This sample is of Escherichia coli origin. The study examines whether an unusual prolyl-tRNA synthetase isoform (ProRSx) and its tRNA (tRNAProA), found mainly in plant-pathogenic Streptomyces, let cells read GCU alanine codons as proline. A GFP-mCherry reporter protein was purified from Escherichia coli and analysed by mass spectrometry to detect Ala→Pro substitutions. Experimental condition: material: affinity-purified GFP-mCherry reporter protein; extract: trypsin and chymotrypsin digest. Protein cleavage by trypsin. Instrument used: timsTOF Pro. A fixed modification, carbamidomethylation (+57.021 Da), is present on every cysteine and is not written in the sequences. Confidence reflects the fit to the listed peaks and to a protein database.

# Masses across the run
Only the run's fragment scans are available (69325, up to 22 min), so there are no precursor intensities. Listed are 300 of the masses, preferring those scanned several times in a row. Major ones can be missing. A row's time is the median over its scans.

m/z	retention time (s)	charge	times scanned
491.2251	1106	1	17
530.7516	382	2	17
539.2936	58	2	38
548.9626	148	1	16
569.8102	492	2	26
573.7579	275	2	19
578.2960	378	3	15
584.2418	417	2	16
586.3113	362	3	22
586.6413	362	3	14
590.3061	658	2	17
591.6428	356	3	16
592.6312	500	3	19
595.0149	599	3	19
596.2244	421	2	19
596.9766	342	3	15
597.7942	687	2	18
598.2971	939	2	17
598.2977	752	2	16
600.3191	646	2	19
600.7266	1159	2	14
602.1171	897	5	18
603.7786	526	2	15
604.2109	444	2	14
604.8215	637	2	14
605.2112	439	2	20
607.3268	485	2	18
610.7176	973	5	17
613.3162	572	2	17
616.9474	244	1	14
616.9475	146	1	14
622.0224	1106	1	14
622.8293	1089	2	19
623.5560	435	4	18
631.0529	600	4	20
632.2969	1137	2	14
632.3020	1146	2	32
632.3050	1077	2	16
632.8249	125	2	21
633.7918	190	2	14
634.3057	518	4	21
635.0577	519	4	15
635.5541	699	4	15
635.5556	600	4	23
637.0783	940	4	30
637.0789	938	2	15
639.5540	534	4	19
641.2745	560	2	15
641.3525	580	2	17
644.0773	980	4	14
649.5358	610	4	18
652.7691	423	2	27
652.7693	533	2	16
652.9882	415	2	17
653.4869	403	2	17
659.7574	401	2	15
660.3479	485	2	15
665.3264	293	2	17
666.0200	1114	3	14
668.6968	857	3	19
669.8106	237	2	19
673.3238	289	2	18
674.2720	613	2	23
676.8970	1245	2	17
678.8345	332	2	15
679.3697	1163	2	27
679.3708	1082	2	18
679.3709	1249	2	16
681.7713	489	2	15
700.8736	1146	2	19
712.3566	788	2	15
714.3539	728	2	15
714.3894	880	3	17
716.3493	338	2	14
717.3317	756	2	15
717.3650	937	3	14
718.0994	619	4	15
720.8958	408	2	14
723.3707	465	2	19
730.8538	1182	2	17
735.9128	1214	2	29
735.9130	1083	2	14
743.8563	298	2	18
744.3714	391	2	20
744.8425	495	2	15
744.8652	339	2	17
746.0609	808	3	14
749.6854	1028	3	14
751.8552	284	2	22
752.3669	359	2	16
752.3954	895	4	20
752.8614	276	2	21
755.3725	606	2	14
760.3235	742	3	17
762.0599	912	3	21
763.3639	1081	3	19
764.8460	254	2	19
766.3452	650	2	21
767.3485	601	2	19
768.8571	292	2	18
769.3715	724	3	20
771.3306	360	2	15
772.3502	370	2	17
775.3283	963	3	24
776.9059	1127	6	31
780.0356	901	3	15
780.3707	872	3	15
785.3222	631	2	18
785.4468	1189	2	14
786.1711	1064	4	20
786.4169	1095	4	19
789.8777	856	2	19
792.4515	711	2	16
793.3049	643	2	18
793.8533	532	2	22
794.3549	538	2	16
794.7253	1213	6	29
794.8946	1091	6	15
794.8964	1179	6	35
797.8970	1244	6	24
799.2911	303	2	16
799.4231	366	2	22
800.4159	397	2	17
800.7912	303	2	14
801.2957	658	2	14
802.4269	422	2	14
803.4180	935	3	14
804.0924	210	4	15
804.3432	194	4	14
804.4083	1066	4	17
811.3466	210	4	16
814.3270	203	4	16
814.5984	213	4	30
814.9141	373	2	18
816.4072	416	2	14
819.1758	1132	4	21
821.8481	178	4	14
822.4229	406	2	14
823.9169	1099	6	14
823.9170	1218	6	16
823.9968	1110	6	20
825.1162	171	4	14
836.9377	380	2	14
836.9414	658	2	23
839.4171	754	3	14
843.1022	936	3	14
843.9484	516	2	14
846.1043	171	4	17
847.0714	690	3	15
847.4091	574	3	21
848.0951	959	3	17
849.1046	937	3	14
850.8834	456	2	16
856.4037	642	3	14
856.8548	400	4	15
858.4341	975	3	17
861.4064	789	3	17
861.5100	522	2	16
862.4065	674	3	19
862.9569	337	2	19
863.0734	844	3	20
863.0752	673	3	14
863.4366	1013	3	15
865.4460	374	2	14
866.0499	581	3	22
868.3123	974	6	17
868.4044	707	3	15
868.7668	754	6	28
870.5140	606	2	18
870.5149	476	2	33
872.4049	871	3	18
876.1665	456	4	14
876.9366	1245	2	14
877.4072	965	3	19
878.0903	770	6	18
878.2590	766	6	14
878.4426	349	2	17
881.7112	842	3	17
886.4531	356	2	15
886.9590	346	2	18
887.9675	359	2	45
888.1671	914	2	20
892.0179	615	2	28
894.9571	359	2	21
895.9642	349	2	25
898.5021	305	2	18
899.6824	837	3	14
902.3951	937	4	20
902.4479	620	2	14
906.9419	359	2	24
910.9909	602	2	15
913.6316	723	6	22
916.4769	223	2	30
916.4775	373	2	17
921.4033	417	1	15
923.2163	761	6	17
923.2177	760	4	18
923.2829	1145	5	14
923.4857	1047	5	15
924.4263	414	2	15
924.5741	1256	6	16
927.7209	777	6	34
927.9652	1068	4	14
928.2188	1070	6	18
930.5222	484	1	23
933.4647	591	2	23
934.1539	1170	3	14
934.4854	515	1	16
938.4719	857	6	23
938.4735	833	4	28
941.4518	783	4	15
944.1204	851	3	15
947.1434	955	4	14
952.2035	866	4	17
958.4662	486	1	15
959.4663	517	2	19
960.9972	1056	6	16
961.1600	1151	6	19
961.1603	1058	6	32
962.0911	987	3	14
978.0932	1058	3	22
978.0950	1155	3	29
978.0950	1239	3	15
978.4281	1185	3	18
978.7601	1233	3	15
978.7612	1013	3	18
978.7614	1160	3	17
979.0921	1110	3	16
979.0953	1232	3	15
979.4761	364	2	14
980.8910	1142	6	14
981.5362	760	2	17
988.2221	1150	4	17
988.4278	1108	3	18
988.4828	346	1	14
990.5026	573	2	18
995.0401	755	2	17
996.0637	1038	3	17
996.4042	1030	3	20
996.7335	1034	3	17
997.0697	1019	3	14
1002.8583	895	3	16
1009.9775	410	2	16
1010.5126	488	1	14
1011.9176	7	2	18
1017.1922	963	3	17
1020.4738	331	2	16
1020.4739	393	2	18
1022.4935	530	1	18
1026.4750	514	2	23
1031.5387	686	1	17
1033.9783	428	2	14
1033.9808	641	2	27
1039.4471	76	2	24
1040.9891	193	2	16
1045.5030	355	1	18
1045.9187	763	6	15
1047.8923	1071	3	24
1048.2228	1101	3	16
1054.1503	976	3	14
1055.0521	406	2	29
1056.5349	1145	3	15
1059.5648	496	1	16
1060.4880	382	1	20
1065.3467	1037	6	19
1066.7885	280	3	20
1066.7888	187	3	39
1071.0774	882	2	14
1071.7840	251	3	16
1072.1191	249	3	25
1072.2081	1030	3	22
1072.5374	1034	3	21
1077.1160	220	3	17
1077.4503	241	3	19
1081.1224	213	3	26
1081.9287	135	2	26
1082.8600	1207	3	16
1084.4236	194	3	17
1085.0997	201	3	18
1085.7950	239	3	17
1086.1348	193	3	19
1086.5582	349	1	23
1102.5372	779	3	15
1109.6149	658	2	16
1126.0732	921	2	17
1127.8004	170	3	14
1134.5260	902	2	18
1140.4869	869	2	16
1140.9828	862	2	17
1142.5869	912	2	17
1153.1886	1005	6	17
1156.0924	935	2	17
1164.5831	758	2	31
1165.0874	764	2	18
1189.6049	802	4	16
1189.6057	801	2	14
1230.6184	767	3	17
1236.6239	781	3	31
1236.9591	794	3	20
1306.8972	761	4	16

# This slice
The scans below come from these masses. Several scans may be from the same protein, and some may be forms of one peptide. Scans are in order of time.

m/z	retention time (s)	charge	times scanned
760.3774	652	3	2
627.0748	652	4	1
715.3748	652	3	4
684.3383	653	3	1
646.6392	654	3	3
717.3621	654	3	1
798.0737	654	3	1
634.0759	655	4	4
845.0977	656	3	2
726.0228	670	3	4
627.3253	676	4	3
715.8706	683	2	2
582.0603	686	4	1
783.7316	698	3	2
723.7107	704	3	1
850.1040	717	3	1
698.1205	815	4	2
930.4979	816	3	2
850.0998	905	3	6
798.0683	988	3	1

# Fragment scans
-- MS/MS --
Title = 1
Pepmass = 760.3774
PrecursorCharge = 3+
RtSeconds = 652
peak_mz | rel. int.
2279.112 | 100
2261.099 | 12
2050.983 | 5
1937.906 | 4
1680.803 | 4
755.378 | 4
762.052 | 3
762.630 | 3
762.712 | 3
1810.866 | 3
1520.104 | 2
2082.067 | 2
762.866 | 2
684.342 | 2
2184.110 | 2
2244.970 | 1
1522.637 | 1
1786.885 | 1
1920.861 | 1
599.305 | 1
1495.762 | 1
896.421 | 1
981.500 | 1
ID: EVLQEPDNHHVSAEDLYKR
Conf.: 60%
Alternative assignments: other (prob. 40%)
Peak labels: 2279.112 = precursor; 2050.983 = y17; 1937.906 = y16; 1680.803 = y14; 1920.861 = y16-NH3; 599.305 = b5; 896.421 = y15-H2O++; 981.500 = y8

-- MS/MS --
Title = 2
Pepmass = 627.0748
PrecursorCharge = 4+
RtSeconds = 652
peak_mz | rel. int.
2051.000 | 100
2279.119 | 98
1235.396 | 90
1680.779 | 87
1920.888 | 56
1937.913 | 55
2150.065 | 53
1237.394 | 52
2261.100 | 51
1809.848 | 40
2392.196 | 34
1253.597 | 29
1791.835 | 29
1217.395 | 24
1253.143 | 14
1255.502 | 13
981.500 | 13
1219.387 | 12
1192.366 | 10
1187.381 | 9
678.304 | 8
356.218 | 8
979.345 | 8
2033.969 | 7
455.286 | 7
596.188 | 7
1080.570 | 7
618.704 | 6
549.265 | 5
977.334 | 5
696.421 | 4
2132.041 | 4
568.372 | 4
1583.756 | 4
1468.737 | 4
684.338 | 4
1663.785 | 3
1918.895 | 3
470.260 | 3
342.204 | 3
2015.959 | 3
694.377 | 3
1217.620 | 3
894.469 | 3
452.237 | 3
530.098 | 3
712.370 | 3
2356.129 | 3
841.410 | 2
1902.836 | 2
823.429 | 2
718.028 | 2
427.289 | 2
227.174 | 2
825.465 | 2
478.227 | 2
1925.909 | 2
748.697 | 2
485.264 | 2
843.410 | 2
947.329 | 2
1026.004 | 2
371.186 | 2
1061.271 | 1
ID: ILEVLQEPDNHHVSAEDLYKR
Conf.: 99%
Peak labels: 2051.000 = y17; 2279.119 = y19; 1920.888 = y16-NH3; 1937.913 = y16; 2150.065 = y18; 2261.100 = y19-H2O; 1809.848 = y15; 2392.196 = y20; 1791.835 = y15-H2O; 1253.143 = precursor++; 981.500 = y8; 356.218 = b3; 2033.969 = y17-NH3; 455.286 = b4; 1080.570 = y9; 696.421 = b6; 2132.041 = y18-H2O; 568.372 = b5; 1583.756 = y13; 1468.737 = y12; 684.338 = y17+++; 1663.785 = y14-NH3; 470.260 = EVLQ internal; 342.204 = LEV internal; 1217.620 = y10; 894.469 = y7; 452.237 = y11+++; 823.429 = y6; 427.289 = a4; 227.174 = b2; 825.465 = b7; 1026.004 = y17++

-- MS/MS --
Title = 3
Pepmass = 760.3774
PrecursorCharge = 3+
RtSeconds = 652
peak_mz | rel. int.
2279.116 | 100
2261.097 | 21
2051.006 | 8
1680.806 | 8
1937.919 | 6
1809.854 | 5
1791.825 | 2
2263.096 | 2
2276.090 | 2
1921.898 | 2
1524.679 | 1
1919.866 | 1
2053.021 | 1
Compared with scan 2, this peptide measures about 226.16 Da lighter. Shared peaks include scan 2's y15, y16 and y17.
ID: EVLQEPDNHHVSAEDLYKR
Conf.: 60%
Alternative assignments: other (prob. 40%)
Peak labels: 2279.116 = precursor; 2051.006 = y17; 1680.806 = y14; 1937.919 = y16; 1809.854 = y15; 1791.825 = y15-H2O; 1919.866 = y16-H2O

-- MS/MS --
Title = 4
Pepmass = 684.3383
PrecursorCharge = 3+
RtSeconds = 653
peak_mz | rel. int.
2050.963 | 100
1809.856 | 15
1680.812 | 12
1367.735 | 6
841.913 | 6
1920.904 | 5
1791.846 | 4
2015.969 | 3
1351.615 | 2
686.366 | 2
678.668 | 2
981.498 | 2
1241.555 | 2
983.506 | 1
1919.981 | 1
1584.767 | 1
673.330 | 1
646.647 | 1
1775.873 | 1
ID: LQEPDNHHVSAEDLYKR
Conf.: 60%
Alternative assignments: other (prob. 40%)
Peak labels: 1809.856 = y15; 1680.812 = y14; 1920.904 = y16-NH3; 1791.846 = y15-H2O; 678.668 = precursor-NH3+++; 981.498 = y8

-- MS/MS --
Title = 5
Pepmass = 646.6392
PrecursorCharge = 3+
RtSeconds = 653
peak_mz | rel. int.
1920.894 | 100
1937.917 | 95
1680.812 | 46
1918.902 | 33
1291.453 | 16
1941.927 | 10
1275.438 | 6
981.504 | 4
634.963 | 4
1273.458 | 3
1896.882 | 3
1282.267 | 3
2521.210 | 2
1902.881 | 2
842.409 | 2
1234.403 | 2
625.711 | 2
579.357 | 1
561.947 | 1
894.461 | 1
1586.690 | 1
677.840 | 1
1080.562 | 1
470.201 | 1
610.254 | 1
Against scan 2, the neutral mass is about 567.37 Da lighter. Shared peaks include that scan's y7, y8 and y9.
ID: QEPDNHHVSAEDLYKR
Conf.: 90%
Peak labels: 1680.812 = y14; 981.504 = y8; 579.357 = y4; 894.461 = y7; 677.840 = y11++; 1080.562 = y9; 470.201 = b8-H2O++

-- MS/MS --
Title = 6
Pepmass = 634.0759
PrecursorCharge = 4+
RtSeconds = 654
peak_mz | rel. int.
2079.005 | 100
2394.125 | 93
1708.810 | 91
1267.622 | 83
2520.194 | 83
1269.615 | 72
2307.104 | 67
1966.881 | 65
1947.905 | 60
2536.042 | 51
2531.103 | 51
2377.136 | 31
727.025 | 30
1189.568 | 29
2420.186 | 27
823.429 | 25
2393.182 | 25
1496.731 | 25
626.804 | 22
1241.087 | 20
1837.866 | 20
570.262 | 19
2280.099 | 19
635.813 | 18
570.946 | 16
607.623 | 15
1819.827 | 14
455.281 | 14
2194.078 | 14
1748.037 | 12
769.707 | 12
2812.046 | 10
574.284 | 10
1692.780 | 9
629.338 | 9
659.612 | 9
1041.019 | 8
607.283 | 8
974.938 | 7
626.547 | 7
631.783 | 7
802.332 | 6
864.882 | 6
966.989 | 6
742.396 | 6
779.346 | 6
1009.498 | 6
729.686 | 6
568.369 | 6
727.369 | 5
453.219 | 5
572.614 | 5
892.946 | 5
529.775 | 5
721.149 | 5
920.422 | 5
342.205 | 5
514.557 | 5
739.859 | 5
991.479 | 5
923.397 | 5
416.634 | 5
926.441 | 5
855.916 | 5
ID: ILEVLQEPDNHHVS[Formyl]AEDLYKR
Conf.: 40%
Alternative assignments: other (prob. 60%)
Peak labels: 2079.005 = y17; 1708.810 = y14; 2307.104 = y19; 1947.905 = y16-H2O; 2420.186 = y20; 823.429 = y6; 1496.731 = y12; 1837.866 = y15; 570.262 = y14+++; 635.813 = b11-H2O++; 570.946 = b15+++; 1819.827 = y15-H2O; 455.281 = b4; 769.707 = y19+++; 974.938 = y16-NH3++; 1009.498 = y8; 568.369 = b5; 342.205 = LEV internal; 739.859 = y12-H2O++; 991.479 = y8-H2O; 855.916 = b15++

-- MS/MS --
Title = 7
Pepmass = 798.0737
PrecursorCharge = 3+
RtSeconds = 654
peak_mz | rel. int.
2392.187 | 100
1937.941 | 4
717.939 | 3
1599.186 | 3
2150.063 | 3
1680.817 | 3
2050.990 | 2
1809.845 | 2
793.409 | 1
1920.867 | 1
Relative to scan 2, the neutral mass is about 113.07 Da lighter. Shared peaks include that scan's y15, y16, y17 and y18.
ID: LEVLQEPDNHHVSAEDLYKR
Conf.: 85%
Alternative assignments: other (prob. 15%)
Peak labels: 2392.187 = precursor; 1937.941 = y16; 2150.063 = y18; 1680.817 = y14; 2050.990 = y17; 1809.845 = y15; 1920.867 = y16-NH3

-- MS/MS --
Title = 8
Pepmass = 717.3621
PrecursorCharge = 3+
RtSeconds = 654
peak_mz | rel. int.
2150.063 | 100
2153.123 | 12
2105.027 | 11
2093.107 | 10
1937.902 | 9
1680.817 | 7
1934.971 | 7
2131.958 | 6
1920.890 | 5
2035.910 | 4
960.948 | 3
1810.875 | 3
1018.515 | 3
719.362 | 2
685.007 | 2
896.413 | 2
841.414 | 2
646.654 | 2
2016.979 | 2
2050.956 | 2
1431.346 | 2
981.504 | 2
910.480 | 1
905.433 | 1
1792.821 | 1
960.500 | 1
ID: VLQEPDNHHVSAEDLYKR
Conf.: 90%
Peak labels: 2150.063 = precursor; 1937.902 = y16; 1680.817 = y14; 1920.890 = y16-NH3; 960.948 = y16-NH3++; 981.504 = y8; 905.433 = y15++; 1792.821 = y15-NH3

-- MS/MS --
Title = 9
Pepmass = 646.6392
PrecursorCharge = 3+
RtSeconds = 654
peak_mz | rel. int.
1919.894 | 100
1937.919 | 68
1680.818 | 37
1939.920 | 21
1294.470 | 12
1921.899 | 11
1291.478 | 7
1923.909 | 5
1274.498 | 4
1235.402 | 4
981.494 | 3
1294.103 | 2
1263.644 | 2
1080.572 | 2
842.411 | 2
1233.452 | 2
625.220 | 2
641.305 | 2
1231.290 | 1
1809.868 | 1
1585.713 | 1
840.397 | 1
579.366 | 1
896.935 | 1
Same precursor as scan 5 and at about the same time. Shared peaks include scan 5's y4, y8, y9 and y14.
ID: QEPDNHHVSAEDLYKR
Conf.: 80%
Alternative assignments: other (prob. 20%)
Peak labels: 1937.919 = precursor; 1680.818 = y14; 981.494 = y8; 1080.572 = y9; 1809.868 = y15; 579.366 = y4; 896.935 = y15-NH3++

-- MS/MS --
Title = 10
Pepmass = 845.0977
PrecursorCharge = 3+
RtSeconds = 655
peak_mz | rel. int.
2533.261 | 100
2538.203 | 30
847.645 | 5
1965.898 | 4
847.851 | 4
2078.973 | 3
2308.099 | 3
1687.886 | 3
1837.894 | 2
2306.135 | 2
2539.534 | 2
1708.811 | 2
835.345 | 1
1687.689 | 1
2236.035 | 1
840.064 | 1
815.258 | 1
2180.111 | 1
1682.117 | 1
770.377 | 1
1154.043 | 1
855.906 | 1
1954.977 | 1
ID: ILEVLQEPDNHHVS[Formyl]AEDLYKR
Conf.: 30%
Alternative assignments: other (prob. 70%)
Peak labels: 2533.261 = precursor; 1965.898 = y16; 2078.973 = y17; 1708.811 = y14; 1154.043 = y19++

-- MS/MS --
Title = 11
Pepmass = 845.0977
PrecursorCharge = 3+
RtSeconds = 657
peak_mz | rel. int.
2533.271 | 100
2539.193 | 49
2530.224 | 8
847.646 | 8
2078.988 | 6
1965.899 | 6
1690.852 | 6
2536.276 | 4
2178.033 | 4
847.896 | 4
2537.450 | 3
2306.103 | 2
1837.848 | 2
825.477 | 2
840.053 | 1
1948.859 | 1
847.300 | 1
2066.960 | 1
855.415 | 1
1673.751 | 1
ID: ILEVLQEPDNHHVS[Formyl]AEDLYKR
Conf.: 30%
Alternative assignments: other (prob. 70%)
Peak labels: 2533.271 = precursor; 2078.988 = y17; 1965.899 = y16; 2178.033 = y18; 1837.848 = y15; 825.477 = b7; 1948.859 = y16-NH3

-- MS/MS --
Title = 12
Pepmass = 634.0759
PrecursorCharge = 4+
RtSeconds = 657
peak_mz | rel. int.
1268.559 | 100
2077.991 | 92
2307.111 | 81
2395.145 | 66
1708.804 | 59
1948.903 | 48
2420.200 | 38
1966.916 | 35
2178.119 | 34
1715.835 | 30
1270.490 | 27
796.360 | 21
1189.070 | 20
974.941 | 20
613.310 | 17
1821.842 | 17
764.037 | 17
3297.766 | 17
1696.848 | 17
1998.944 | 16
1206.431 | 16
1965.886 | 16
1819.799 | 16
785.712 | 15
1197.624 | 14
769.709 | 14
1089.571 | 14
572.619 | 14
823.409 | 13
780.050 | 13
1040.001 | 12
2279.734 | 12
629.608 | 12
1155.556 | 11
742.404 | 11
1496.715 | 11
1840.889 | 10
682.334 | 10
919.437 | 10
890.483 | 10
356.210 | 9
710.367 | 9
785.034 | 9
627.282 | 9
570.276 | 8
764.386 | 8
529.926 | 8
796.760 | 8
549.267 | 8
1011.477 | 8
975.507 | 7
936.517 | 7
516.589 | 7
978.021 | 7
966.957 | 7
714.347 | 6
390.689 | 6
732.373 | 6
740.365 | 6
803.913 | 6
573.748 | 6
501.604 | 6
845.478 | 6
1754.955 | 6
ID: no peptide assigned

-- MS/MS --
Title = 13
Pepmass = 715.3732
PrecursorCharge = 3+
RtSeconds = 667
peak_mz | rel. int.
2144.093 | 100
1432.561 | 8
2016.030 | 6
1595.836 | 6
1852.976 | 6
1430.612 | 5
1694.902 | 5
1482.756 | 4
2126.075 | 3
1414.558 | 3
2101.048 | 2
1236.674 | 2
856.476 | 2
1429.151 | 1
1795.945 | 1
ID: GAYGTVIMDSRHPDTLLAAR
Conf.: 90%
Peak labels: 2144.093 = precursor; 2016.030 = y18; 1595.836 = y14; 1852.976 = y17; 1694.902 = y15; 1482.756 = y13; 1236.674 = y11; 856.476 = y8; 1795.945 = y16

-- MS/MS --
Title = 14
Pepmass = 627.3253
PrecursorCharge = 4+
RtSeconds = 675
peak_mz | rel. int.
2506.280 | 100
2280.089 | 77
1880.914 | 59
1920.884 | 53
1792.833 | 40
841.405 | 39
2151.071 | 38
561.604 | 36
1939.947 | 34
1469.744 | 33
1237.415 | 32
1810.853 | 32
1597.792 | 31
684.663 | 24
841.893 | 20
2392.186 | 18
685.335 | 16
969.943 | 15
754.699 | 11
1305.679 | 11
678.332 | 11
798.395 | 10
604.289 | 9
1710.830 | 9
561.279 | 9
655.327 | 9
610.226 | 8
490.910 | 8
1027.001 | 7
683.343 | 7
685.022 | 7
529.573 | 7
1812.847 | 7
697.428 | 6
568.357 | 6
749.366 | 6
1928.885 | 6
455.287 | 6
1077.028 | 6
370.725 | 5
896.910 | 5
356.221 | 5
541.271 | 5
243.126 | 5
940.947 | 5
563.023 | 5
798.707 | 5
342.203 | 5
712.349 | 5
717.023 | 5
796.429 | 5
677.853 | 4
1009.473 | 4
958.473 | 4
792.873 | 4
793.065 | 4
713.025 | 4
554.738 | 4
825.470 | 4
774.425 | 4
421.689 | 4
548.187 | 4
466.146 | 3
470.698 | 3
Against scan 2, this peptide measures about 1.00 Da heavier. The peaks in common include scan 2's b3, b4 and b7. Shifted by that mass, divided by the ion's charge: that scan's y15 to 1810.853, y17+++ to 684.663, y18 to 2151.071, y19 to 2280.089.
ID: ILEVLQEPDN[Deamidated]HHVSAEDLYKR
Conf.: 80%
Alternative assignments: other (prob. 20%)
Peak labels: 2280.089 = y19; 1920.884 = y16-H2O; 1792.833 = y15-H2O; 841.405 = y14++; 2151.071 = y18; 1810.853 = y15; 684.663 = y17+++; 969.943 = y16++; 798.395 = y20+++; 604.289 = y15+++; 561.279 = y14+++; 1812.847 = b16; 455.287 = b4; 896.910 = y15-H2O++; 356.221 = b3; 342.203 = LEV internal; 677.853 = y11++; 792.873 = y13++; 825.470 = b7

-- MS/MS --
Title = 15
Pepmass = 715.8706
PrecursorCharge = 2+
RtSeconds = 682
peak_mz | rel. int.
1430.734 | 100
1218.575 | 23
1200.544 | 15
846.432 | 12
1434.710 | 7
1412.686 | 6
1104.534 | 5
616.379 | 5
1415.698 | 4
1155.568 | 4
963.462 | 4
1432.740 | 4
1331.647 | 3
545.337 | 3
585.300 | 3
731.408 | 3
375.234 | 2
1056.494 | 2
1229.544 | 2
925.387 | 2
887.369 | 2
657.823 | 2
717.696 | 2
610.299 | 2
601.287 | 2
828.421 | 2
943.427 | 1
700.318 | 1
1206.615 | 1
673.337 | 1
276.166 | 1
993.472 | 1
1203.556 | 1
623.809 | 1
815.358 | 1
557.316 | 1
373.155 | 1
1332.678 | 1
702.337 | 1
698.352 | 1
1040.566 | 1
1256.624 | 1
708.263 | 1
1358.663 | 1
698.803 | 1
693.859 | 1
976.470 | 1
ID: VLNQ[Ammonia-loss]FDDAGIVTR
Conf.: 50%
Alternative assignments: VLN[Ammonia-loss]QFDDAGIVTR (prob. 20%); other (prob. 30%)
Peak labels (top candidate): 1430.734 = precursor; 1218.575 = y11; 1200.544 = y11-H2O; 846.432 = y8; 1104.534 = y10; 616.379 = y6; 1155.568 = b11; 1331.647 = y12; 545.337 = y5; 585.300 = b5; 731.408 = y7; 375.234 = y3; 1056.494 = b10; 925.387 = b9-H2O; 657.823 = y12-NH3++; 601.287 = y11-NH3++; 828.421 = y8-H2O; 943.427 = b9; 700.318 = b6; 276.166 = y2; 815.358 = b7; 1256.624 = b12; 976.470 = y9-NH3

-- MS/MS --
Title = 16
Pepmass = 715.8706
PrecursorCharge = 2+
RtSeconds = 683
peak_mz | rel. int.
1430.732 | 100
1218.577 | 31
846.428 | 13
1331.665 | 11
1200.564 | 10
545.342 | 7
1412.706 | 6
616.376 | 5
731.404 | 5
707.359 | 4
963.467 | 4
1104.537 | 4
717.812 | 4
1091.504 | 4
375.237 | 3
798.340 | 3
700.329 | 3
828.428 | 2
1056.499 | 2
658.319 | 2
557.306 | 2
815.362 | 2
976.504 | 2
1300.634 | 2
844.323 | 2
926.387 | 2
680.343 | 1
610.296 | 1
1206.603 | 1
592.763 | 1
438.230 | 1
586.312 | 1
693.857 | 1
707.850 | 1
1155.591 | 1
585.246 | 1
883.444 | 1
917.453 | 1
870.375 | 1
ID: VLNQ[Ammonia-loss]FDDAGIVTR
Conf.: 55%
Alternative assignments: VLN[Ammonia-loss]QFDDAGIVTR (prob. 20%); other (prob. 25%)
Peak labels (top candidate): 1430.732 = precursor; 1218.577 = y11; 846.428 = y8; 1331.665 = y12; 1200.564 = y11-H2O; 545.342 = y5; 616.376 = y6; 731.404 = y7; 707.359 = precursor-NH3++; 1104.537 = y10; 375.237 = y3; 798.340 = b7-NH3; 700.329 = b6; 828.428 = y8-H2O; 1056.499 = b10; 815.362 = b7; 926.387 = b9-NH3; 438.230 = b4; 1155.591 = b11

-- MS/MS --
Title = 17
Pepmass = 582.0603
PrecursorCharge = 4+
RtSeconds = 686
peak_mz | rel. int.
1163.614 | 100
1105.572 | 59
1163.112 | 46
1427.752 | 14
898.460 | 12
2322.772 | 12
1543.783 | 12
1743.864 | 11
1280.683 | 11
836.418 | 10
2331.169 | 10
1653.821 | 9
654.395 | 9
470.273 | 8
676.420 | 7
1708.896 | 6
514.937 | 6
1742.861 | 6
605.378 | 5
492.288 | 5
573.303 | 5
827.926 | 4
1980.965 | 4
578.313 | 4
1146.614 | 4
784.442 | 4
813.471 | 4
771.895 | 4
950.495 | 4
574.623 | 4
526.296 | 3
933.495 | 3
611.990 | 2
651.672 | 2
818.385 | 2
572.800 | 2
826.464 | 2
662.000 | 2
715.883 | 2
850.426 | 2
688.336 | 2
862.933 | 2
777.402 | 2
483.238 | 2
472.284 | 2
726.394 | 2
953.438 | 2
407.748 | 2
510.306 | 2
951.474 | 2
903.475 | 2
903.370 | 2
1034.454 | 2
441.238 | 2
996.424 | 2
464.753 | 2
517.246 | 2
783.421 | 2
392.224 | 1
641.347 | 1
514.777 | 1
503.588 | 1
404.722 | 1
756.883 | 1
ID: RIEALAEDFSDKHHALFLGR
Conf.: 99%
Peak labels: 1163.614 = precursor++ isotope; 1163.112 = precursor++; 1427.752 = y12; 898.460 = b8; 1743.864 = y15 isotope; 1280.683 = y11; 836.418 = y14++; 1653.821 = y14-H2O; 654.395 = b6; 470.273 = b4; 676.420 = y6; 514.937 = y13+++; 1742.861 = y15; 605.378 = y5; 492.288 = y4; 1980.965 = b17; 813.471 = y7; 771.895 = y13++; 933.495 = y8-NH3; 611.990 = b16+++; 688.336 = b12++; 862.933 = y15-H2O++; 783.421 = b7; 392.224 = b7++; 756.883 = b13++

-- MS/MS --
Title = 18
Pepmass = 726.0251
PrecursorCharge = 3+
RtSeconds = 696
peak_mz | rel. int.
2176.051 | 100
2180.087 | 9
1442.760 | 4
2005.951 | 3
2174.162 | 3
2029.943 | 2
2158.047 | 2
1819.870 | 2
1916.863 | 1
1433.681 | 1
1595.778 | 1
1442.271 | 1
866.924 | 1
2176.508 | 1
ID: LGWSHGDQEIFTREEMIK
Conf.: 90%
Peak labels: 2176.051 = precursor; 2005.951 = y16; 2029.943 = b17; 1819.870 = y15; 1916.863 = b16; 1595.778 = y13; 866.924 = y14++

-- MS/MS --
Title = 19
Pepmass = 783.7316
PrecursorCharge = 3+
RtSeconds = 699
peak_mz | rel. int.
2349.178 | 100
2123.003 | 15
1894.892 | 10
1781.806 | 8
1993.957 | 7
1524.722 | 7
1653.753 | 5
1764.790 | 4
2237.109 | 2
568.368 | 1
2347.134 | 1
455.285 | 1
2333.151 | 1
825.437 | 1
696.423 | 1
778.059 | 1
Against scan 2, the neutral mass is about 156.10 Da lighter. Shared peaks include that scan's b4, b5 and b6. Moved by the same mass: that scan's y15 to 1653.753 (y14 here), y16 to 1781.806 (y15 here), y17 to 1894.892 (y16 here), y18 to 1993.957 (y17 here), y19 to 2123.003 (y18 here).
ID: ILEVLQEPDNHHVSAEDLYK
Conf.: 90%
Peak labels: 2349.178 = precursor; 2123.003 = y18; 1894.892 = y16; 1781.806 = y15; 1993.957 = y17; 1653.753 = y14; 1764.790 = y15-NH3; 568.368 = b5; 455.285 = b4; 696.423 = b6; 778.059 = precursor-NH3+++

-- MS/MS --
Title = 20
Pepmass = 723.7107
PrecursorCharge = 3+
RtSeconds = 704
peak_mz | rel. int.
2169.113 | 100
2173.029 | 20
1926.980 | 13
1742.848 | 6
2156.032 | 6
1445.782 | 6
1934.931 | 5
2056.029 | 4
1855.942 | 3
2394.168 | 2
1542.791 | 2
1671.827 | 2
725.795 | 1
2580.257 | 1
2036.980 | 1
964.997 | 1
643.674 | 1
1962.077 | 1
ID: IEALAEDFSDKHHALFLGR
Conf.: 90%
Peak labels: 2169.113 = precursor; 1926.980 = y17; 1742.848 = y15; 2056.029 = y18; 1855.942 = y16; 1542.791 = y13; 1671.827 = y14

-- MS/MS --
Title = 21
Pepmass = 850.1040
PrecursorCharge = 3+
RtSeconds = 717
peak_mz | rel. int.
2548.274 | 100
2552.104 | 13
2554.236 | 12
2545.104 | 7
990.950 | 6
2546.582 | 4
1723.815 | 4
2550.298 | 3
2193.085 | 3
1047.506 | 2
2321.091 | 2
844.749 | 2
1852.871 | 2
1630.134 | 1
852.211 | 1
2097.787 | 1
ID: ILEVLQEPDNHHVSAEDLYK[Carbamyl]R
Conf.: 25%
Alternative assignments: other (prob. 75%)
Peak labels: 2548.274 = precursor; 990.950 = y16++; 1723.815 = y14; 2193.085 = y18; 1047.506 = y17++; 1852.871 = y15

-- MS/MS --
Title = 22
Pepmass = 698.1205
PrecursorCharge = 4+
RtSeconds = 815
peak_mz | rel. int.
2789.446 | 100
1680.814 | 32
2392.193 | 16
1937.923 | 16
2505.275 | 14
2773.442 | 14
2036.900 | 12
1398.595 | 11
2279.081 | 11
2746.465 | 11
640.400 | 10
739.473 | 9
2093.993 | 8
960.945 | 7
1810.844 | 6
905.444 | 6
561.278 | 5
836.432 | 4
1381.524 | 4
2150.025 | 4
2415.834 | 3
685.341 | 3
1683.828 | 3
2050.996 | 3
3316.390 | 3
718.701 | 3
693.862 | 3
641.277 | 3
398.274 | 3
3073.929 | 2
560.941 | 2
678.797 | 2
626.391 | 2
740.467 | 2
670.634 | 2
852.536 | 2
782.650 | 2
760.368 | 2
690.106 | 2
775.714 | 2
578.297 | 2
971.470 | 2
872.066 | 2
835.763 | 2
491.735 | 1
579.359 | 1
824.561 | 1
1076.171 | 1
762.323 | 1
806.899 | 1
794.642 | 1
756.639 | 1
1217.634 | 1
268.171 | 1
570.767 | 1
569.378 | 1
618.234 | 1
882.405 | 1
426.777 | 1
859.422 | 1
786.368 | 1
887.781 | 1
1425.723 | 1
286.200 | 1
ID: [Carbamyl]-LKILEVLQEPDNHHVSAEDLYKR
Conf.: 35%
Alternative assignments: other (prob. 65%)
Peak labels: 2789.446 = precursor; 1680.814 = y14; 2392.193 = y20; 1937.923 = y16; 2505.275 = y21; 2279.081 = y19; 640.400 = b5; 739.473 = b6; 960.945 = y16-NH3++; 905.444 = y15++; 561.278 = y14+++ isotope; 2150.025 = y18; 2050.996 = y17; 693.862 = precursor-NH3++++; 398.274 = b3; 560.941 = y14+++; 760.368 = y19+++; 835.763 = y21+++; 579.359 = y4; 1217.634 = y10; 426.777 = b7++

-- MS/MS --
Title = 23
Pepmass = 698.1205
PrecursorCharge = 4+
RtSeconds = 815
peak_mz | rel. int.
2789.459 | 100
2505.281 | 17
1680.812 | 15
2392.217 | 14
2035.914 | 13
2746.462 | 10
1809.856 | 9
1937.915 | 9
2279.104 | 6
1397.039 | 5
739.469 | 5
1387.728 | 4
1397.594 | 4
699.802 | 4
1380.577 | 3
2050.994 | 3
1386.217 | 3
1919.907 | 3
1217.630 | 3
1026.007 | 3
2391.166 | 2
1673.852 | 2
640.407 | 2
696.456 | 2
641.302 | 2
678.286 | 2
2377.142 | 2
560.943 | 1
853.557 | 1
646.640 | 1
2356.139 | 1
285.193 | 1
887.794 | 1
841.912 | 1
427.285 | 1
ID: [Carbamyl]-LKILEVLQEPDNHHVSAEDLYKR
Conf.: 30%
Alternative assignments: LK[Carbamyl]ILEVLQEPDNHHVSAEDLYKR (prob. 10%); other (prob. 60%)
Peak labels (top candidate): 2789.459 = precursor; 2505.281 = y21; 1680.812 = y14; 2392.217 = y20; 1809.856 = y15; 1937.915 = y16; 2279.104 = y19; 739.469 = b6; 2050.994 = y17; 1919.907 = y16-H2O; 1217.630 = y10; 1026.007 = y17++; 640.407 = b5; 560.943 = y14+++; 646.640 = y16+++; 285.193 = b2

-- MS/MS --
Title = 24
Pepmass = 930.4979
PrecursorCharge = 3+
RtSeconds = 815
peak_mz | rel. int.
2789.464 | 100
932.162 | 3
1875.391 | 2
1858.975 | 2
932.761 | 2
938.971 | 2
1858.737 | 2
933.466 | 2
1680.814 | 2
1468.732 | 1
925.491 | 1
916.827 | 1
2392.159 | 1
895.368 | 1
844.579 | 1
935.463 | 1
ID: [Carbamyl]-LKILEVLQEPDNHHVSAEDLYKR
Conf.: 25%
Alternative assignments: other (prob. 75%)
Peak labels: 2789.464 = precursor; 1680.814 = y14; 1468.732 = y12; 2392.159 = y20

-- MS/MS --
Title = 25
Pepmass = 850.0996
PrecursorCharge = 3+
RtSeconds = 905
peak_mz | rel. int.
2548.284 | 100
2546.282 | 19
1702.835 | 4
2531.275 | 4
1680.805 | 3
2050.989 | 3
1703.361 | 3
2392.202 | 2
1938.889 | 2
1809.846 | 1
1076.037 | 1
ID: [Carbamyl]-ILEVLQEPDNHHVSAEDLYKR
Conf.: 35%
Alternative assignments: other (prob. 65%)
Peak labels: 2548.284 = precursor; 1680.805 = y14; 2050.989 = y17; 2392.202 = y20; 1809.846 = y15

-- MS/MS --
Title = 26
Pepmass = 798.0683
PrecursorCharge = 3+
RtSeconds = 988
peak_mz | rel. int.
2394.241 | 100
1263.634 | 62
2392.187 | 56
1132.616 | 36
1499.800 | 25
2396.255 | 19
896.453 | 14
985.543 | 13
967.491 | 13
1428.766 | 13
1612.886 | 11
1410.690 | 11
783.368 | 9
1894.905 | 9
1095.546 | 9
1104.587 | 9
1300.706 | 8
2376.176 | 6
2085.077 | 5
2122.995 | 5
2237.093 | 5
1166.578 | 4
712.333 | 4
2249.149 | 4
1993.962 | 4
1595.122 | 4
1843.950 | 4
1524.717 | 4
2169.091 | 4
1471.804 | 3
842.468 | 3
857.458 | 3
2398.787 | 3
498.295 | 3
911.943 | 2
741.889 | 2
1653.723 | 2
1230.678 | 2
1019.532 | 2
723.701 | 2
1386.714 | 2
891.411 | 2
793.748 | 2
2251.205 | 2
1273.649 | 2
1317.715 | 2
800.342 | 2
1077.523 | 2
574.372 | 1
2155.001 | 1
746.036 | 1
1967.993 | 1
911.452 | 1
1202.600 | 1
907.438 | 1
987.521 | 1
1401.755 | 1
ID: [Carbamyl]-ILEVLQEPDNHHVSAEDLYK
Conf.: 35%
Alternative assignments: other (prob. 65%)
Peak labels: 2392.187 = precursor; 1894.905 = y16; 2122.995 = y18; 1993.962 = y17; 1524.717 = y13; 498.295 = b4; 891.411 = y15++; 746.036 = y19+++; 907.438 = y8-NH3

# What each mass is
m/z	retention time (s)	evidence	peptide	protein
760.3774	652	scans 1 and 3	EVLQEPDNHHVSAEDLYKR (uncertain)	fur, if the peptide is right
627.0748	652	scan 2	ILEVLQEPDNHHVSAEDLYKR	fur
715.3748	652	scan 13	GAYGTVIMDSRHPDTLLAAR	glmS
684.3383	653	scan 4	LQEPDNHHVSAEDLYKR (uncertain)	fur, if the peptide is right
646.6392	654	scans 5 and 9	QEPDNHHVSAEDLYKR	fur
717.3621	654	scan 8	VLQEPDNHHVSAEDLYKR	fur
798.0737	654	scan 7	LEVLQEPDNHHVSAEDLYKR	fur
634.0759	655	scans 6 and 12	ILEVLQEPDNHHVS[Formyl]AEDLYKR (only a guess)	fur, if the peptide is right
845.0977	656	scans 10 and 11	ILEVLQEPDNHHVS[Formyl]AEDLYKR (only a guess)	fur, if the peptide is right
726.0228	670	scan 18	LGWSHGDQEIFTREEMIK	gltX
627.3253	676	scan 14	ILEVLQEPDN[Deamidated]HHVSAEDLYKR (uncertain)	fur, if the peptide is right
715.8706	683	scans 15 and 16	VLNQ[Ammonia-loss]FDDAGIVTR (uncertain)	fur, if the peptide is right
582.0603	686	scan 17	RIEALAEDFSDKHHALFLGR	glmS
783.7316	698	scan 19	ILEVLQEPDNHHVSAEDLYK	fur
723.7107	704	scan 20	IEALAEDFSDKHHALFLGR	glmS
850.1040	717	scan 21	ILEVLQEPDNHHVSAEDLYK[Carbamyl]R (only a guess)	fur, if the peptide is right
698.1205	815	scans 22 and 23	[Carbamyl]-LKILEVLQEPDNHHVSAEDLYKR (only a guess)	fur, if the peptide is right
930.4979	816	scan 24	[Carbamyl]-LKILEVLQEPDNHHVSAEDLYKR (only a guess)	fur, if the peptide is right
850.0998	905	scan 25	[Carbamyl]-ILEVLQEPDNHHVSAEDLYKR (only a guess)	fur, if the peptide is right
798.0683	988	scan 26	[Carbamyl]-ILEVLQEPDNHHVSAEDLYK (only a guess)	fur, if the peptide is right

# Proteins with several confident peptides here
- Scans 2, 5, 7, 8 and 19: 5 peptides of Ferric uptake regulation protein (fur, P0A9B1). These scans cover residues 22-42 of its 148 residues. Scans 1, 3, 4, 6, 9, 10, 11, 14, 15, 16, 21, 22, 23, 24, 25 and 26 may belong here too.
- Scans 13, 17 and 20: 3 peptides of Glutamine--fructose-6-phosphate aminotransferase [isomerizing] (glmS, Q8XEG2). These scans cover residues 155-174 and 454-473 of its 609 residues.